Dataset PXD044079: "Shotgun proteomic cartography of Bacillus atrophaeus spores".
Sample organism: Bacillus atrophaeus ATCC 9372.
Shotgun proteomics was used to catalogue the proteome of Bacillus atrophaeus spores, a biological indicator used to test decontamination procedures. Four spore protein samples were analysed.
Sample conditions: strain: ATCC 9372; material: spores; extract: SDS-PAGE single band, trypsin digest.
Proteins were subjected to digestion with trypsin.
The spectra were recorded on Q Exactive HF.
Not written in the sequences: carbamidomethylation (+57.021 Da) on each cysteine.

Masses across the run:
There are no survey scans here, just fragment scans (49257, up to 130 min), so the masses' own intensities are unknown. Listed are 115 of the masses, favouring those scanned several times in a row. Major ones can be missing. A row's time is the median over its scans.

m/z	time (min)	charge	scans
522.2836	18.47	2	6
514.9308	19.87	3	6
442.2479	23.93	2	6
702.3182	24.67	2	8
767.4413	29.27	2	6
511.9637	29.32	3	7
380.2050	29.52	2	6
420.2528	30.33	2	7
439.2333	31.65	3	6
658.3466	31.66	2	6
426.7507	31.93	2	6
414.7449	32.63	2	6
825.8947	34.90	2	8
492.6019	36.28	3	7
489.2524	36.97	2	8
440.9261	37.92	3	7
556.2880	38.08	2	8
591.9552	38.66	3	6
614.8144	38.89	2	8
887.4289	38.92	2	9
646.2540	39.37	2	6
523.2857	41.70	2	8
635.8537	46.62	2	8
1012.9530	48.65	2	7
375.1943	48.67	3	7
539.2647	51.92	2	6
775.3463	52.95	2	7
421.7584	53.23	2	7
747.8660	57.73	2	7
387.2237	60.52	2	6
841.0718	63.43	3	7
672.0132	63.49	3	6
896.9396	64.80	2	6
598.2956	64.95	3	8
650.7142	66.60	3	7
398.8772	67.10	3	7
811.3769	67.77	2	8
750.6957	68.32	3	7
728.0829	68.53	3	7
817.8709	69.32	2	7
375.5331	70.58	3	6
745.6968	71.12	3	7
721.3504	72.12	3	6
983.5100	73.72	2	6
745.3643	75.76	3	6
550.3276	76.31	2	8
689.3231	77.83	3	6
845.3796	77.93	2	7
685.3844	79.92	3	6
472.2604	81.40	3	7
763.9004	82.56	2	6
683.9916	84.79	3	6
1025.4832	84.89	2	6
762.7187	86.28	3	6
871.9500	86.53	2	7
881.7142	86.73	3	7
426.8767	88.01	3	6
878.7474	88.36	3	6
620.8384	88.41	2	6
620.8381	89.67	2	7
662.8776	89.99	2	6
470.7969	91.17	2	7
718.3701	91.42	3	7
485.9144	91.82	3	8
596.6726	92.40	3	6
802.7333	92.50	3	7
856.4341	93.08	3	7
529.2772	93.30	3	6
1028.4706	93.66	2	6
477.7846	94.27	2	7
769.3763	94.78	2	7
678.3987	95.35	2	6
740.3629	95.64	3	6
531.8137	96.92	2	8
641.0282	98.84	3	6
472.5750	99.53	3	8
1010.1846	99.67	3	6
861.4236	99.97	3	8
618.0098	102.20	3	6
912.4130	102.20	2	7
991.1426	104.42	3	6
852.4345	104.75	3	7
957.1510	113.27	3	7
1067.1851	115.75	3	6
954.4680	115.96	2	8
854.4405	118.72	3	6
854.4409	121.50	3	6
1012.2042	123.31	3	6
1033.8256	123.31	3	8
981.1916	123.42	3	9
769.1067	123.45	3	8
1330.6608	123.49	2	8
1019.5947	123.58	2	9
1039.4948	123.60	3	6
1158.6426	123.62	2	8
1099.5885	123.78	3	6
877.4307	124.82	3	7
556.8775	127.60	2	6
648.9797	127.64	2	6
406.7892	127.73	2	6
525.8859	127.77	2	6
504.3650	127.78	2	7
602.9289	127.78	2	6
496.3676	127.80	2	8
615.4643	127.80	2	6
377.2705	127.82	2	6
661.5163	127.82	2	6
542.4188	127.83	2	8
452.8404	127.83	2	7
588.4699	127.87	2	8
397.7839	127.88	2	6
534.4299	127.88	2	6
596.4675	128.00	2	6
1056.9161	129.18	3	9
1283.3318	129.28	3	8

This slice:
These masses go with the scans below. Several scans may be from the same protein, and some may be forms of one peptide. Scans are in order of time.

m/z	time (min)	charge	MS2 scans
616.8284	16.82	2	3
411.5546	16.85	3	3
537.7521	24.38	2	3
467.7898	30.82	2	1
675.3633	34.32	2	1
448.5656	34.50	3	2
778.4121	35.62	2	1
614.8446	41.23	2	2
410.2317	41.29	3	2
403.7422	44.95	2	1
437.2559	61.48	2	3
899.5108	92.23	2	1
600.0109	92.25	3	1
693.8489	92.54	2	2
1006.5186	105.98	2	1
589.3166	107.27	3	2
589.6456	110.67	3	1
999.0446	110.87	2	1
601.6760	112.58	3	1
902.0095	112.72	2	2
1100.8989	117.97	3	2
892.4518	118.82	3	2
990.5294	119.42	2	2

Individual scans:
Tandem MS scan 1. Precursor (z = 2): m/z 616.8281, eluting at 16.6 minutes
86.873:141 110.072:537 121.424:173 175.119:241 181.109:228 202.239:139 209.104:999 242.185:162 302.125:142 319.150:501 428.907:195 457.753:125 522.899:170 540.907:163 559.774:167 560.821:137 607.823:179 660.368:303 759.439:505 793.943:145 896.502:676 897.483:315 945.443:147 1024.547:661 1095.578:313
ID: HAQHVTEAALR
Posterior probability: 0.99
Assignments:
110.07 → H immonium
175.12 → y1
181.11 → a2
209.10 → b2
319.15 → b3-H2O
607.82 → precursor-H2O^2
660.37 → y6
759.44 → y7
896.50 → y8
945.44 → b9
1024.55 → y9
1095.58 → y10

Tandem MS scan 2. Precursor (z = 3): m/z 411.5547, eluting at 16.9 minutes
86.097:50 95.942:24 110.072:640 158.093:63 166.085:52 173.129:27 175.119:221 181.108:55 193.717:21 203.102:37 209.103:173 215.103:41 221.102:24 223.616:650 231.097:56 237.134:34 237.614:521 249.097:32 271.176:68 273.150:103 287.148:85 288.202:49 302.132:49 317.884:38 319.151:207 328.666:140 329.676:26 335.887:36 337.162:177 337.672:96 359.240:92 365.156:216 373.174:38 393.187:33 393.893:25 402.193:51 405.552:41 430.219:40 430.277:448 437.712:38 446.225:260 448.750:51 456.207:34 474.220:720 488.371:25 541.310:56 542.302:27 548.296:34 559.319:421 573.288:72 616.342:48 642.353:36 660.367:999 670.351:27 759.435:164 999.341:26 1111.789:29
Same neutral mass as scan 1, in a different charge state and at about the same time. The peaks in common include that scan's b2, y1, y6 and y7.
ID: HAQHVTEAALR
Posterior probability: 0.99
Assignments:
86.10 → L/I immonium
110.07 → H immonium
158.09 → y1-NH3
175.12 → y1
181.11 → a2
203.10 → int. TE-CO
209.10 → b2
231.10 → int. TE
237.13 → int. HV
237.61 → b4^2
271.18 → y2-NH3
287.15 → b5^2
288.20 → y2
302.13 → int. TEA
319.15 → b3-H2O
328.67 → b6-H2O^2
337.16 → b3
337.67 → b6^2
359.24 → y3
373.17 → int. TEAA
393.19 → b7-H2O^2
402.19 → b7^2
405.55 → precursor-H2O^3
430.28 → y4
437.71 → b8^2
446.23 → a4
448.75 → y8^2
456.21 → b4-H2O
474.22 → b4
541.31 → y5-H2O
548.30 → y10^2
559.32 → y5
573.29 → b5
642.35 → y6-H2O
660.37 → y6
759.44 → y7

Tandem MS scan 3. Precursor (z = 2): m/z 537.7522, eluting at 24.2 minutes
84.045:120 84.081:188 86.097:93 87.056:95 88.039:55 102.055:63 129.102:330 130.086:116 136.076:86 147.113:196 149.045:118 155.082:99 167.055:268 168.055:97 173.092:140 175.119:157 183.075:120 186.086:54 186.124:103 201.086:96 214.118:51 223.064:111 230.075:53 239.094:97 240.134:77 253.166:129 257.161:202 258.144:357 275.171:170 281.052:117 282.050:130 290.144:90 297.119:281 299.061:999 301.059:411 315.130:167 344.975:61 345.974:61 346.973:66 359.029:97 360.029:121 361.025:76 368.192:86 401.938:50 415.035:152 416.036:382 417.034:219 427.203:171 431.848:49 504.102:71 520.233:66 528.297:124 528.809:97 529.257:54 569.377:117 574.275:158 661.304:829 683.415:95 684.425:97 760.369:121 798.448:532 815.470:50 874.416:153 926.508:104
ID: EANVSFHDR
Posterior probability: 0.99
Assignments:
84.05 → E-H2O immonium
87.06 → N immonium
88.04 → D immonium
102.06 → a1
173.09 → a2
175.12 → y1
183.08 → b2-H2O
201.09 → b2
290.14 → y2
297.12 → b3-H2O
315.13 → b3
427.20 → y3
574.28 → y4
661.30 → y5
760.37 → y6
874.42 → y7

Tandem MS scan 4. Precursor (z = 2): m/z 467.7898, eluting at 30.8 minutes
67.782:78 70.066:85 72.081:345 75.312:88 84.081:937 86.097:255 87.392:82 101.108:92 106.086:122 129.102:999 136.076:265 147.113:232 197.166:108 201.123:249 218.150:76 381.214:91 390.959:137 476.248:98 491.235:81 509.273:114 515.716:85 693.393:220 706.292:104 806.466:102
ID: KIAIQYAK
Posterior probability: 0.99
Assignments:
84.08 → K-NH3 immonium
86.10 → L/I immonium
101.11 → a1
129.10 → y1-H2O
136.08 → Y immonium
147.11 → y1
201.12 → y2-NH3
218.15 → y2
381.21 → y3
476.25 → int. AIQY
509.27 → y4
693.39 → y6

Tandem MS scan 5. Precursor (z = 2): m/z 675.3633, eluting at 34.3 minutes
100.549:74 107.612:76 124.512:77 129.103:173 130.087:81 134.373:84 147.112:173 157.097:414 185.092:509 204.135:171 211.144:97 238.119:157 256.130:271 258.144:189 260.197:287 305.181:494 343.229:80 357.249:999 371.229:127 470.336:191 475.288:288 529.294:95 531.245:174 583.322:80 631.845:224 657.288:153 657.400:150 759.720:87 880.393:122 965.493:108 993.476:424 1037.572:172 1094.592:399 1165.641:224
ID: SPAGGGQSTHLPLK
Posterior probability: 0.99
Assignments:
129.10 → y1-H2O
130.09 → y1-NH3
147.11 → y1
157.10 → a2
185.09 → b2
211.14 → int. LP
238.12 → b3-H2O
256.13 → b3
260.20 → y2
357.25 → y3
470.34 → y4
583.32 → y12^2
631.85 → y13^2
880.39 → b10
993.48 → b11
1037.57 → y10
1094.59 → y11
1165.64 → y12

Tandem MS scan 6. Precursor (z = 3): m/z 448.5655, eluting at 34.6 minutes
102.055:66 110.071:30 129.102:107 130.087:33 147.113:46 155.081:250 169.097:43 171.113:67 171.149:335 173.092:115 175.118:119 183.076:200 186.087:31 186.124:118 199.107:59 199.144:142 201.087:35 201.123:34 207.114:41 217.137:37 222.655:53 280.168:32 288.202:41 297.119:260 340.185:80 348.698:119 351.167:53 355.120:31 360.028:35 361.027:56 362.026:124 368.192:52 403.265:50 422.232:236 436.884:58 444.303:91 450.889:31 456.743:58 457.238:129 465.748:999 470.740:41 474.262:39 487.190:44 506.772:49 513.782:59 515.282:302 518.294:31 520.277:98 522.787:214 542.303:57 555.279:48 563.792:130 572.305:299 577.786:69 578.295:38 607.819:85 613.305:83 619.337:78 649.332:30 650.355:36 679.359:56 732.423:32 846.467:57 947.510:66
ID: EANVSFHDRLR
Posterior probability: 0.99
Assignments:
102.06 → a1
110.07 → H immonium
173.09 → a2
175.12 → y1
183.08 → b2-H2O
186.09 → int. AN
201.09 → b2
222.66 → y3^2
280.17 → y4^2
288.20 → y2
297.12 → b3-H2O
340.19 → y5-NH3^2
348.70 → y5^2
422.23 → y6^2
444.30 → y3
456.74 → y7-H2O^2
457.24 → y7-NH3^2
465.75 → y7^2
487.19 → int. SFHD
506.77 → y8-NH3^2
515.28 → y8^2
542.30 → y4-NH3
563.79 → y9-NH3^2
572.31 → y9^2
607.82 → y10^2
679.36 → y5-NH3
Probable second peptide in the scan: VVTPTNLTDKQK [z=3] - y1 147.11, b2 199.14, y3 403.27, y4 518.29, y5 619.34, y6 732.42, y7 846.47, y8 947.51

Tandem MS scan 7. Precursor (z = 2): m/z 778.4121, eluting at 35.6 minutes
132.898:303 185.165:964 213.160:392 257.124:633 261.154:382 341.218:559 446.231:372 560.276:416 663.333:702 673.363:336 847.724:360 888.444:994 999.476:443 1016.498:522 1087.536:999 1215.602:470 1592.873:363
ID: LVQQAQSQLNGQNK
Posterior probability: 0.99
Assignments:
185.17 → a2
213.16 → b2
257.12 → int. QQ
261.15 → y2
341.22 → b3
446.23 → y4
560.28 → y5
663.33 → y12-H2O^2
673.36 → y6
888.44 → y8
999.48 → y9-NH3
1016.50 → y9
1087.54 → y10
1215.60 → y11

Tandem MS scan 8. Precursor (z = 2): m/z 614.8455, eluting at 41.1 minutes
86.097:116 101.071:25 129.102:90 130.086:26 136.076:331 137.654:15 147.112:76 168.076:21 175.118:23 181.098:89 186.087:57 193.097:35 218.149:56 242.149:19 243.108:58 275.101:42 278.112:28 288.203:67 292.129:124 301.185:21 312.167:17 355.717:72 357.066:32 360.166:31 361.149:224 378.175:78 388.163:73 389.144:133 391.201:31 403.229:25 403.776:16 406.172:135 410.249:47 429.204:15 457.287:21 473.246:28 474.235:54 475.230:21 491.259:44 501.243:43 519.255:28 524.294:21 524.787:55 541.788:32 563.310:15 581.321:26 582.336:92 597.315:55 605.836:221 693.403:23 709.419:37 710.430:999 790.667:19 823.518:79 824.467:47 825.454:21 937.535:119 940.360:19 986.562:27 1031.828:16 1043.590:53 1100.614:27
ID: QGGYIPGVRPGK
Posterior probability: 0.99
Assignments:
86.10 → L/I immonium
101.07 → a1
129.10 → y1-H2O
130.09 → y1-NH3
136.08 → Y immonium
147.11 → y1
168.08 → b2-H2O
186.09 → b2
243.11 → b3
278.11 → int. GGY
301.19 → y3
355.72 → y7^2
378.18 → a4
388.16 → b4-H2O
389.14 → b4-NH3
406.17 → b4
410.25 → int. PGVR
457.29 → y4
491.26 → a5
501.24 → b5-H2O
519.26 → b5
541.79 → b11^2
605.84 → precursor-H2O^2
693.40 → y7-NH3
710.43 → y7
823.52 → y8
986.56 → y9
1043.59 → y10
1100.61 → y11

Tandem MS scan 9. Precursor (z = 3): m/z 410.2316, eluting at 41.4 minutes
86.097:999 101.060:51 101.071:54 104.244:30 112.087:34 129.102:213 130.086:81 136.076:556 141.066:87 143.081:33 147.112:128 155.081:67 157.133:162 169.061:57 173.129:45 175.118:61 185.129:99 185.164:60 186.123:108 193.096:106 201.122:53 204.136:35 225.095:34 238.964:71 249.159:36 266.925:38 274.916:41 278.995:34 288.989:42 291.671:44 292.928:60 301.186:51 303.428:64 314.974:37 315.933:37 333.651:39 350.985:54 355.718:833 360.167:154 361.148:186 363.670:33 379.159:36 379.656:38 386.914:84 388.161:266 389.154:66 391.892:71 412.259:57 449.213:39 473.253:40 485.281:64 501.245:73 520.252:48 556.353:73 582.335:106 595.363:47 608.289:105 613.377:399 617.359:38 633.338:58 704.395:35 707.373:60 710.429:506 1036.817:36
The same neutral mass as scan 8, in a different charge state and at about the same time. Recurring here: that scan's y1, y3, y7 and y7^2.
ID: QGGYIPGVRPGK
Posterior probability: 0.99
Assignments:
86.10 → L/I immonium
101.07 → a1
112.09 → R-NH3 immonium
129.10 → y1-H2O
130.09 → y1-NH3
136.08 → Y immonium
147.11 → y1
155.08 → int. PG
169.06 → b2-NH3
186.12 → y2-H2O
204.14 → y2
225.10 → b3-H2O
301.19 → y3
355.72 → y7^2
388.16 → b4-H2O
412.26 → y8^2
485.28 → y9-NH3^2
501.25 → b5-H2O
556.35 → y5
613.38 → y6
710.43 → y7

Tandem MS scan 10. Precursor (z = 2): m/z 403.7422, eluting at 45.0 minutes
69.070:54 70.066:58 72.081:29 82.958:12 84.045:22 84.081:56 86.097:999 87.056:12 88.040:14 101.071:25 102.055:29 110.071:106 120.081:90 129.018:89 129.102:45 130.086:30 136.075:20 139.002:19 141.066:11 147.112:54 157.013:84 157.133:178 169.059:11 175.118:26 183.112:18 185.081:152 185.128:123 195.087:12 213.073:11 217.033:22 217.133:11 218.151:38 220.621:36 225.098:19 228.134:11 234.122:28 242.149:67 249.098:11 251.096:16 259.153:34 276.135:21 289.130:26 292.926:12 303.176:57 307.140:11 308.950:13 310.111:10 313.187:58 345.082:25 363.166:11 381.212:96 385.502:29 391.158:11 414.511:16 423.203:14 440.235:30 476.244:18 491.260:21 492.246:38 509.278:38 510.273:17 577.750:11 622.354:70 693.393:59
Compared with scan 4, the neutral mass is about 128.10 Da lighter. Shared peaks include scan 4's y1, y2, y3 and y6.
ID: IAIQYAK
Posterior probability: 0.99
Assignments:
84.05 → Q-NH3 immonium
84.08 → K-NH3 immonium
86.10 → L/I immonium
101.07 → Q immonium
129.10 → y1-H2O
130.09 → y1-NH3
136.08 → Y immonium
147.11 → y1
157.13 → a2
185.13 → b2
218.15 → y2
242.15 → int. IQ
313.19 → int. AIQ
363.17 → int. QYA
381.21 → y3
491.26 → y4-H2O
492.25 → y4-NH3
622.35 → y5
693.39 → y6

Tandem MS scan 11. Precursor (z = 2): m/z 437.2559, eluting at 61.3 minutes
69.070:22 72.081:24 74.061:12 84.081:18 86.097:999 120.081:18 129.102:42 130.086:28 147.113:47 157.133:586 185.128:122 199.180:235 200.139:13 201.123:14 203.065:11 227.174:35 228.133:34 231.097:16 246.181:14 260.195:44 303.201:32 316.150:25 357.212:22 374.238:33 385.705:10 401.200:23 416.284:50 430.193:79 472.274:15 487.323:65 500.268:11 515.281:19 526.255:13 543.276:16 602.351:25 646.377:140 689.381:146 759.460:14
ID: ALSDLNIK
Posterior probability: 0.99
Assignments:
84.08 → K-NH3 immonium
86.10 → L/I immonium
129.10 → y1-H2O
130.09 → y1-NH3
147.11 → y1
157.13 → a2
185.13 → b2
200.14 → int. LN-CO
201.12 → int. LS
203.07 → int. SD
228.13 → int. LN
260.20 → y2
316.15 → int. LSD
357.21 → y3-NH3
374.24 → y3
430.19 → int. SDLN
472.27 → a5
487.32 → y4
500.27 → b5
602.35 → y5
689.38 → y6
Probable second peptide in the scan: IITELGVK [z=2] - b2 227.17, y2 246.18, y3 303.20, y4 416.28, y6 646.38, y7 759.46

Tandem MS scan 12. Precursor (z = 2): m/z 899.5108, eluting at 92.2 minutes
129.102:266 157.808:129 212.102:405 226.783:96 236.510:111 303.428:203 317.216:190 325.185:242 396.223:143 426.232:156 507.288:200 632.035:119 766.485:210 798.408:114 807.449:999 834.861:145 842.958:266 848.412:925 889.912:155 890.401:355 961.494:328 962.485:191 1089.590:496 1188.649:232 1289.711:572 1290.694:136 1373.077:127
ID: IAPNITVKIPMTSDGLK
Posterior probability: 0.99
Assignments:
129.10 → y1-H2O
212.10 → int. PN
317.22 → y3
325.19 → int. PNI
396.22 → b4
426.23 → int. PNIT
807.45 → y15^2
842.96 → y16^2
848.41 → y8
961.49 → y9
1089.59 → y10
1188.65 → y11
1289.71 → y12

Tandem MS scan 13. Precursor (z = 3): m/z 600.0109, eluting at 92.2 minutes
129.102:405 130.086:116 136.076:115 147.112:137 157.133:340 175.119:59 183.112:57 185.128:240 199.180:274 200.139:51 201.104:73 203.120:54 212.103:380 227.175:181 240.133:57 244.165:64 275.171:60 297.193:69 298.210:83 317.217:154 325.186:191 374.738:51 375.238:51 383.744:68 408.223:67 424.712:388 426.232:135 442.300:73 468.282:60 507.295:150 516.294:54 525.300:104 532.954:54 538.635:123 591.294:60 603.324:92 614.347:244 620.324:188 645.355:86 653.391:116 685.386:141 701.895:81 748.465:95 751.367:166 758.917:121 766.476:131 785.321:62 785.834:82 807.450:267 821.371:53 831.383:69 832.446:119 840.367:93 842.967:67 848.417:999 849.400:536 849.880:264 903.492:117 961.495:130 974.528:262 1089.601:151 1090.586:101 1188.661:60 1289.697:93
Same neutral mass as scan 12, in a different charge state and at about the same time. The peaks in common include that scan's y3, y8, y9, y10, y11, y12, y15^2 and y16^2.
ID: IAPNITVKIPMTSDGLK
Posterior probability: 0.99
Assignments:
129.10 → y1-H2O
130.09 → y1-NH3
147.11 → y1
157.13 → a2
185.13 → b2
212.10 → int. PN
317.22 → y3
325.19 → int. PNI
424.71 → y8^2
426.23 → int. PNIT
442.30 → int. ITVK
525.30 → int. PNITV
538.64 → y15^3
620.32 → y6
645.36 → y12^2
701.90 → y13^2
751.37 → y7
758.92 → y14^2
807.45 → y15^2
831.38 → y8-NH3
842.97 → y16^2
848.42 → y8
961.50 → y9
1089.60 → y10
1188.66 → y11
1289.70 → y12

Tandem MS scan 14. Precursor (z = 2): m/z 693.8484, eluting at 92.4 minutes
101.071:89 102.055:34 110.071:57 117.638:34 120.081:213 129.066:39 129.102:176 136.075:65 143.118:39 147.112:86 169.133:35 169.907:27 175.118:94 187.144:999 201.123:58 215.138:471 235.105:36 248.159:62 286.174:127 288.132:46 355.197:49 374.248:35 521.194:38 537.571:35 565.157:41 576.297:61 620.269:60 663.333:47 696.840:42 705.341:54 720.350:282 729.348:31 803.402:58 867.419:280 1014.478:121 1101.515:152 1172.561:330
ID: TIASFFGSNDVTK
Posterior probability: 0.99
Assignments:
120.08 → F immonium
129.10 → y1-H2O
147.11 → y1
187.14 → a2
201.12 → int. VT
215.14 → b2
235.11 → int. SF
248.16 → y2
286.17 → b3
355.20 → b4-H2O
576.30 → y5
663.33 → y6
720.35 → y7
867.42 → y8
1014.48 → y9
1101.52 → y10
1172.56 → y11

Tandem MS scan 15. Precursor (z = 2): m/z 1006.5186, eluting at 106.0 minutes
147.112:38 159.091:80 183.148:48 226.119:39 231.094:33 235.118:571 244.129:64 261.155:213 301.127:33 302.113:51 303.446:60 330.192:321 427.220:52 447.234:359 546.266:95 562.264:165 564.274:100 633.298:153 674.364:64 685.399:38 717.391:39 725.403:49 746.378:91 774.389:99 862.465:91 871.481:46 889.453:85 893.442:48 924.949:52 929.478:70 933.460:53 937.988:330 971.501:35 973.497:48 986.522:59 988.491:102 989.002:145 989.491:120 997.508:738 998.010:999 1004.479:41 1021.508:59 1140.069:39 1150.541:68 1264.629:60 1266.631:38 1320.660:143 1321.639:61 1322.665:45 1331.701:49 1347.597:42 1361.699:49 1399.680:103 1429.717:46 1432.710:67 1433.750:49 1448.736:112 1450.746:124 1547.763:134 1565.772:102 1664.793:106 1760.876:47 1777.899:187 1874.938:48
ID: HPLTDKGIEQFLADWNK
Posterior probability: 0.99
Assignments:
147.11 → y1
159.09 → W immonium
235.12 → b2
244.13 → y2-NH3
261.16 → y2
301.13 → int. WN
302.11 → int. DW
330.19 → b3-H2O
447.23 → y3
546.27 → b5-H2O
562.26 → y4
564.27 → b5
633.30 → y5
674.36 → b6-H2O
746.38 → y6
774.39 → b14-H2O^2
862.47 → b8
889.45 → y15^2
893.44 → y7
924.95 → b16-NH3^2
929.48 → y16-NH3^2
933.46 → b16^2
937.99 → y16^2
973.50 → b9-H2O
997.51 → precursor-H2O^2
998.01 → precursor-NH3^2
1004.48 → y8-NH3
1021.51 → y8
1150.54 → y9
1266.63 → b11
1320.66 → y11
1361.70 → b12-H2O
1433.75 → b13-NH3
1448.74 → y12
1450.75 → b13
1547.76 → b14-H2O
1565.77 → b14
1664.79 → y14
1760.88 → y15-NH3
1777.90 → y15
1874.94 → y16

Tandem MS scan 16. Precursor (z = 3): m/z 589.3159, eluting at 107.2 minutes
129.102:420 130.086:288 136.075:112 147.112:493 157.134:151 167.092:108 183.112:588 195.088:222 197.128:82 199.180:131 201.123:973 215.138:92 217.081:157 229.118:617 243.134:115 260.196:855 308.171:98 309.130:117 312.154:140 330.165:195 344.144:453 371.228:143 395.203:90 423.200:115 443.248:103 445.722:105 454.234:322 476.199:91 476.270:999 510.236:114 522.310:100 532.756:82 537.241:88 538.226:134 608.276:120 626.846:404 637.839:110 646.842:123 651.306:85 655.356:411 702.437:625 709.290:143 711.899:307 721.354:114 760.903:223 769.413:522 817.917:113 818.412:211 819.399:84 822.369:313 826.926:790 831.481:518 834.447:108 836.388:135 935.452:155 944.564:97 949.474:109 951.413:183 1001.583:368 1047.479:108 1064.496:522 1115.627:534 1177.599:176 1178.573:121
ID: LDDIGHNGLELISEIK
Posterior probability: 0.99
Assignments:
129.10 → y1-H2O
130.09 → y1-NH3
147.11 → y1
167.09 → int. GH-CO
195.09 → int. GH
201.12 → a2
215.14 → int. LE-CO
217.08 → int. SE
229.12 → b2
243.13 → int. LE
260.20 → y2
308.17 → int. IGH
309.13 → int. GHN
312.15 → int. ISE-H2O
330.17 → int. ISE
344.14 → b3
371.23 → y3-H2O
423.20 → int. DIGH
443.25 → int. ELIS
476.27 → y4
532.76 → b10^2
626.85 → y11^2
646.84 → y12-NH3^2
651.31 → b6
655.36 → y12^2
702.44 → y6
711.90 → y13^2
760.90 → y14-NH3^2
769.41 → y14^2
817.92 → y15-H2O^2
818.41 → y15-NH3^2
822.37 → b8
826.93 → y15^2
831.48 → y7
935.45 → b9
944.56 → y8
1001.58 → y9
1047.48 → b10-NH3
1064.50 → b10
1115.63 → y10

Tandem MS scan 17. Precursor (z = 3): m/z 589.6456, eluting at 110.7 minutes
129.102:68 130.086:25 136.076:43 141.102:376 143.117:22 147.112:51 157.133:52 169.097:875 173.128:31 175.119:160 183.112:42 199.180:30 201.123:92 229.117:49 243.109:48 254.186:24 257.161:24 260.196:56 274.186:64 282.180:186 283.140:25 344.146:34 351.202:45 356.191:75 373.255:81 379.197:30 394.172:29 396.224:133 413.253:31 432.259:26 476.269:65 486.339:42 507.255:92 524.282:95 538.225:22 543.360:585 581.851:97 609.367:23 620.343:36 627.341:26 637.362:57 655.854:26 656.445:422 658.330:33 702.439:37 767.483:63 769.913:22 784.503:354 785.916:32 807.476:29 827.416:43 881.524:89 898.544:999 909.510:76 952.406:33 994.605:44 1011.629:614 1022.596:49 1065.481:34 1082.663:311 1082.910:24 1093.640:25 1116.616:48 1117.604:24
Compared with scan 16, this peptide measures about 0.99 Da heavier. The peaks in common include that scan's b2, b3, y1, y2, y4 and y6. Shifted by that mass, divided by the ion's charge: scan 16's b10 to 1065.48, y10 to 1116.62, y11^2 to 627.34, y12^2 to 655.85, y14^2 to 769.91.
ID: LDDIGHN(+0.98)GLELISEIK
Posterior probability: 0.85
Lower-ranked matches: something unlisted, probability 0.15
Assignments:
129.10 → y1-H2O
130.09 → y1-NH3
147.11 → y1
201.12 → a2
229.12 → b2
260.20 → y2
344.15 → b3
476.27 → y4
627.34 → y11^2
655.85 → y12^2
702.44 → y6
769.91 → y14^2
827.42 → y15^2
1065.48 → b10
1116.62 → y10

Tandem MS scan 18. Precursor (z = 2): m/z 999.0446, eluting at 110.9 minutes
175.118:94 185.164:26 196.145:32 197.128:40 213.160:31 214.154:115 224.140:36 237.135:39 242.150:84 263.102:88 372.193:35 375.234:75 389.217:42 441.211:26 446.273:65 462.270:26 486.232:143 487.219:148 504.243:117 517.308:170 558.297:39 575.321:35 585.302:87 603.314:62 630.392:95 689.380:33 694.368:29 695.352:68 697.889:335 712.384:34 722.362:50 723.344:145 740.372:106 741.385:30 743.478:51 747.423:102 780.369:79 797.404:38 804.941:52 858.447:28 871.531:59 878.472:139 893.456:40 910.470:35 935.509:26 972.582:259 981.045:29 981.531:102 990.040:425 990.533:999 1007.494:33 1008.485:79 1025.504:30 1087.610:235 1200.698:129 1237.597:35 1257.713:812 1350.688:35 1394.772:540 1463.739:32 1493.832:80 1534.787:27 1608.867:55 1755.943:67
ID: QIFDVHGLDTQIIAASIR
Posterior probability: 0.99
Assignments:
175.12 → y1
214.15 → a2
224.14 → b2-H2O
237.14 → int. VH
242.15 → b2
263.10 → int. FD
372.19 → b3-NH3
375.23 → y3
389.22 → b3
446.27 → y4
486.23 → b4-H2O
487.22 → b4-NH3
504.24 → b4
517.31 → y5
575.32 → a5
585.30 → b5-H2O
603.31 → b5
630.39 → y6
689.38 → y13-NH3^2
697.89 → y13^2
722.36 → b6-H2O
723.34 → b6-NH3
740.37 → b6
743.48 → y7
747.42 → y14^2
780.37 → b7-NH3
804.94 → y15^2
871.53 → y8
878.47 → y16^2
893.46 → b8-NH3
910.47 → b8
972.58 → y9
990.04 → precursor-H2O^2
990.53 → precursor-NH3^2
1007.49 → b9-H2O
1008.49 → b9-NH3
1025.50 → b9
1087.61 → y10
1200.70 → y11
1257.71 → y12
1394.77 → y13
1463.74 → b13-NH3
1493.83 → y14
1534.79 → b14-NH3
1608.87 → y15
1755.94 → y16

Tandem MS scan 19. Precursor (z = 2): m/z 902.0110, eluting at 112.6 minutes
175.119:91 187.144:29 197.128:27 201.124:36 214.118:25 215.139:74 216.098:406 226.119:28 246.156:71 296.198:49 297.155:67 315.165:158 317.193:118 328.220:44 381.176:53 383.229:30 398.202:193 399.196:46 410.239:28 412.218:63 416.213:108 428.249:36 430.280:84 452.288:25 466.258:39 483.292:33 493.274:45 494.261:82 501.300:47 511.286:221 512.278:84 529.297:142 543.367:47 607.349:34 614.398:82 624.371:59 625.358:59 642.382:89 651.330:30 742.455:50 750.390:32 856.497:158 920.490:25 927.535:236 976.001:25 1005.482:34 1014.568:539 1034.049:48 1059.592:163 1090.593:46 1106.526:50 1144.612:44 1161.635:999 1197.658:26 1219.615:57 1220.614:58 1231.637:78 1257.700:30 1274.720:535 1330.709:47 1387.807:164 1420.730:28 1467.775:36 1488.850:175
ID: TNVTLIFSANQALLAAR
Posterior probability: 0.99
Assignments:
175.12 → y1
187.14 → int. TL-CO
197.13 → int. TL-H2O
201.12 → int. VT
214.12 → int. NV
215.14 → int. TL
216.10 → b2
246.16 → y2
297.16 → b3-H2O
315.17 → b3
317.19 → y3
328.22 → int. TLI
398.20 → b4-H2O
416.21 → b4
428.25 → int. NVTL
430.28 → y4
501.30 → a5
511.29 → b5-H2O
529.30 → b5
614.40 → y6
624.37 → b6-H2O
625.36 → b6-NH3
642.38 → b6
742.46 → y7
856.50 → y8
927.54 → y9
1014.57 → y10
1144.61 → y11-NH3
1161.64 → y11
1257.70 → y12-NH3
1274.72 → y12
1387.81 → y13
1488.85 → y14

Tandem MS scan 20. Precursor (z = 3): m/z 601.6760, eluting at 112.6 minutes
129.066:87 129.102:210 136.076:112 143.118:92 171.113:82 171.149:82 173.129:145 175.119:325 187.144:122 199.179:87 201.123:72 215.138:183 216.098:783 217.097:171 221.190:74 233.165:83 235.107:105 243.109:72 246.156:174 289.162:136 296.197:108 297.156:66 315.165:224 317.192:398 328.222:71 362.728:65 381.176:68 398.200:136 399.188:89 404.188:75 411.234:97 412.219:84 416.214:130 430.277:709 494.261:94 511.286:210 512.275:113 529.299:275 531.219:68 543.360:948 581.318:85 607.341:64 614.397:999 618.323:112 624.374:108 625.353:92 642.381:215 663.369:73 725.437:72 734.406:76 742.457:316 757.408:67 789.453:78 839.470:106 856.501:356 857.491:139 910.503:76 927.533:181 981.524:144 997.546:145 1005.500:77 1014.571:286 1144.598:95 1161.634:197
Same neutral mass as scan 19, in a different charge state and at about the same time. Recurring here: that scan's y3, y4, y6, y7, y8, y9, y10 and y11.
ID: TNVTLIFSANQALLAAR
Posterior probability: 0.99
Assignments:
173.13 → int. VT-CO
175.12 → y1
187.14 → int. TL-CO
201.12 → int. VT
215.14 → int. TL
216.10 → b2
217.10 → int. FS-H2O
235.11 → int. FS
243.11 → int. NQ
246.16 → y2
297.16 → b3-H2O
315.17 → b3
317.19 → y3
328.22 → int. TLI
398.20 → b4-H2O
399.19 → b4-NH3
416.21 → b4
430.28 → y4
511.29 → b5-H2O
512.28 → b5-NH3
529.30 → b5
543.36 → y5
581.32 → y11^2
614.40 → y6
624.37 → b6-H2O
625.35 → b6-NH3
642.38 → b6
725.44 → y7-NH3
742.46 → y7
789.45 → b7
839.47 → y8-NH3
856.50 → y8
910.50 → y9-NH3
927.53 → y9
997.55 → y10-NH3
1014.57 → y10
1161.63 → y11

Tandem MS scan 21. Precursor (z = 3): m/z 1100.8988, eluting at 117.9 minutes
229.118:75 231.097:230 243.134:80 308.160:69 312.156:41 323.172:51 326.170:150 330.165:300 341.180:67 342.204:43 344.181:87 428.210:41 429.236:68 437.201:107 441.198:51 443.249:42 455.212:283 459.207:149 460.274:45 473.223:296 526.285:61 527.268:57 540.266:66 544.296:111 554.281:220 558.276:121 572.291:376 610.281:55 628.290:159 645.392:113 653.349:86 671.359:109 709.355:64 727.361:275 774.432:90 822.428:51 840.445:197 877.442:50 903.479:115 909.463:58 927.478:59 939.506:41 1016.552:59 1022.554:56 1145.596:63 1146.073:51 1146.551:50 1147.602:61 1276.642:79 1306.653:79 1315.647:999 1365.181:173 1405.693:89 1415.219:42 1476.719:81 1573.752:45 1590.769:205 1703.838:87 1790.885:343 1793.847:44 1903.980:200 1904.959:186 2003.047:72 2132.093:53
ID: EITEVVPGSVSAEVISLNAEEMIEEGKELAK
Posterior probability: 0.99
Assignments:
229.12 → int. EV
231.10 → int. TE
243.13 → b2
312.16 → int. TEV-H2O
326.17 → b3-H2O
330.17 → int. TEV
341.18 → int. VPGS
342.20 → int. EVI
344.18 → b3
428.21 → int. LNAE
429.24 → int. TEVV
443.25 → y4-NH3
455.21 → b4-H2O
460.27 → y4
473.22 → b4
544.30 → a5
554.28 → b5-H2O
572.29 → b5
645.39 → y6
653.35 → b6-H2O
671.36 → b6
774.43 → y7
903.48 → y8
1016.55 → y9
1145.60 → y21^2
1147.60 → y10
1276.64 → y11
1306.65 → y25-H2O^2
1315.65 → y25^2
1365.18 → y26^2
1405.69 → y12
1476.72 → y13
1573.75 → y14-NH3
1590.77 → y14
1703.84 → y15
1790.89 → y16
1903.98 → y17
2003.05 → y18
2132.09 → y19

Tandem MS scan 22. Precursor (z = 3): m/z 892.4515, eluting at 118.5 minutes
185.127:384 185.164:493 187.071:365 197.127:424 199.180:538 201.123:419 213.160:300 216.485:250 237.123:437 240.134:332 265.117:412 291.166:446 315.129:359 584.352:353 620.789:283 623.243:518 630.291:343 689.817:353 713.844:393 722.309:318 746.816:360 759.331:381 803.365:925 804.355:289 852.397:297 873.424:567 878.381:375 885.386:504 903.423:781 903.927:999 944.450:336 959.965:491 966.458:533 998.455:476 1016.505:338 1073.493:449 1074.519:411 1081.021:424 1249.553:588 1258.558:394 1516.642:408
ID: none found

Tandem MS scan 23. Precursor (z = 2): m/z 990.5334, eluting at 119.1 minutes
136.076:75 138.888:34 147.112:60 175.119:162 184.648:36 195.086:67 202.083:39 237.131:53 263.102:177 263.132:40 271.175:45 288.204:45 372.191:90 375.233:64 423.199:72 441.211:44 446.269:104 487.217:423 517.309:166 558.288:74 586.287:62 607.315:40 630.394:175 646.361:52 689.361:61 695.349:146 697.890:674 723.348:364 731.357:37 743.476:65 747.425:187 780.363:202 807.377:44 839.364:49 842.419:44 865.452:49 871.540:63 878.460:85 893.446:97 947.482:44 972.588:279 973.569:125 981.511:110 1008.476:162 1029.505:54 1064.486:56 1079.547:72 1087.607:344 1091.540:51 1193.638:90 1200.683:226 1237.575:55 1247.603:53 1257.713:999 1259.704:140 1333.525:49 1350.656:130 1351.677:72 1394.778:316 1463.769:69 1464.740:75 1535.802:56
Relative to scan 18, this peptide measures about 17.02 Da lighter. Shared peaks include scan 18's y9, y10, y11, y12, y13, y13^2, y14^2 and y16^2. Moved by the same mass: that scan's b3 to 372.19, b4 to 487.22, b5 to 586.29, b6 to 723.35, b8 to 893.45.
ID: (-17.03)-QIFDVHGLDTQIIAASIR
Posterior probability: 0.99
Assignments:
175.12 → y1
195.09 → int. HG
263.10 → int. FD
271.18 → y2-NH3
288.20 → y2
372.19 → b3
375.23 → y3
423.20 → int. HGLD
446.27 → y4
487.22 → b4
517.31 → y5
558.29 → a5
586.29 → b5
630.39 → y6
695.35 → a6
697.89 → y13^2
723.35 → b6
743.48 → y7
747.43 → y14^2
780.36 → b7
865.45 → a8
871.54 → y8
878.46 → y16^2
893.45 → b8
972.59 → y9
981.51 → precursor-H2O^2
1008.48 → b9
1087.61 → y10
1200.68 → y11
1237.58 → b11
1257.71 → y12
1350.66 → b12
1394.78 → y13
1463.77 → b13

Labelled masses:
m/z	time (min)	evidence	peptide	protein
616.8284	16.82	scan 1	HAQHVTEAALR	tal
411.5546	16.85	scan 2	HAQHVTEAALR	tal
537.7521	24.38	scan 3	EANVSFHDR	tal
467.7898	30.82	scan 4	KIAIQYAK	secY
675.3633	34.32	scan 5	SPAGGGQSTHLPLK	secY
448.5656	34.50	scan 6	EANVSFHDRLR	tal
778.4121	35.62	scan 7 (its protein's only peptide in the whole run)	LVQQAQSQLNGQNK	SspD (A0ABM5LVD0) (rests on one peptide)
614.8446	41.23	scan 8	QGGYIPGVRPGK	secY
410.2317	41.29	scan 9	QGGYIPGVRPGK	secY
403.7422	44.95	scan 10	IAIQYAK	secY
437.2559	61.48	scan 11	ALSDLNIK	tal
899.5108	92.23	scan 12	IAPNITVKIPMTSDGLK	tal
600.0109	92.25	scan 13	IAPNITVKIPMTSDGLK	tal
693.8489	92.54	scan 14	TIASFFGSNDVTK	secY
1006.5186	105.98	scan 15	HPLTDKGIEQFLADWNK	tal
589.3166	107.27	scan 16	LDDIGHNGLELISEIK	tal
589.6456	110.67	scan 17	LDDIGHN(+0.98)GLELISEIK	tal
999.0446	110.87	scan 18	QIFDVHGLDTQIIAASIR	tal
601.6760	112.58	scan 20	TNVTLIFSANQALLAAR	tal
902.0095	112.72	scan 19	TNVTLIFSANQALLAAR	tal
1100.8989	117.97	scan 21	EITEVVPGSVSAEVISLNAEEMIEEGKELAK	tal
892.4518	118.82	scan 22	no label	-
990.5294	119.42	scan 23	(-17.03)-QIFDVHGLDTQIIAASIR	tal

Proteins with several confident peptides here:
- Scans 1, 2, 3, 6, 11, 12, 13, 15, 16, 17, 18, 19, 20, 21 and 23: 10 peptides of Probable transaldolase (tal, A0ABM5M2D4). These scans cover residues 35-93, 97-121, 134-178 and 196-212 of its 212 residues.
- Scans 4, 5, 8, 9, 10 and 14: 5 peptides of Protein translocase subunit SecY (secY, A0ABM5M3P1). These scans cover residues 240-247, 252-265, 286-298 and 343-354 of its 431 residues.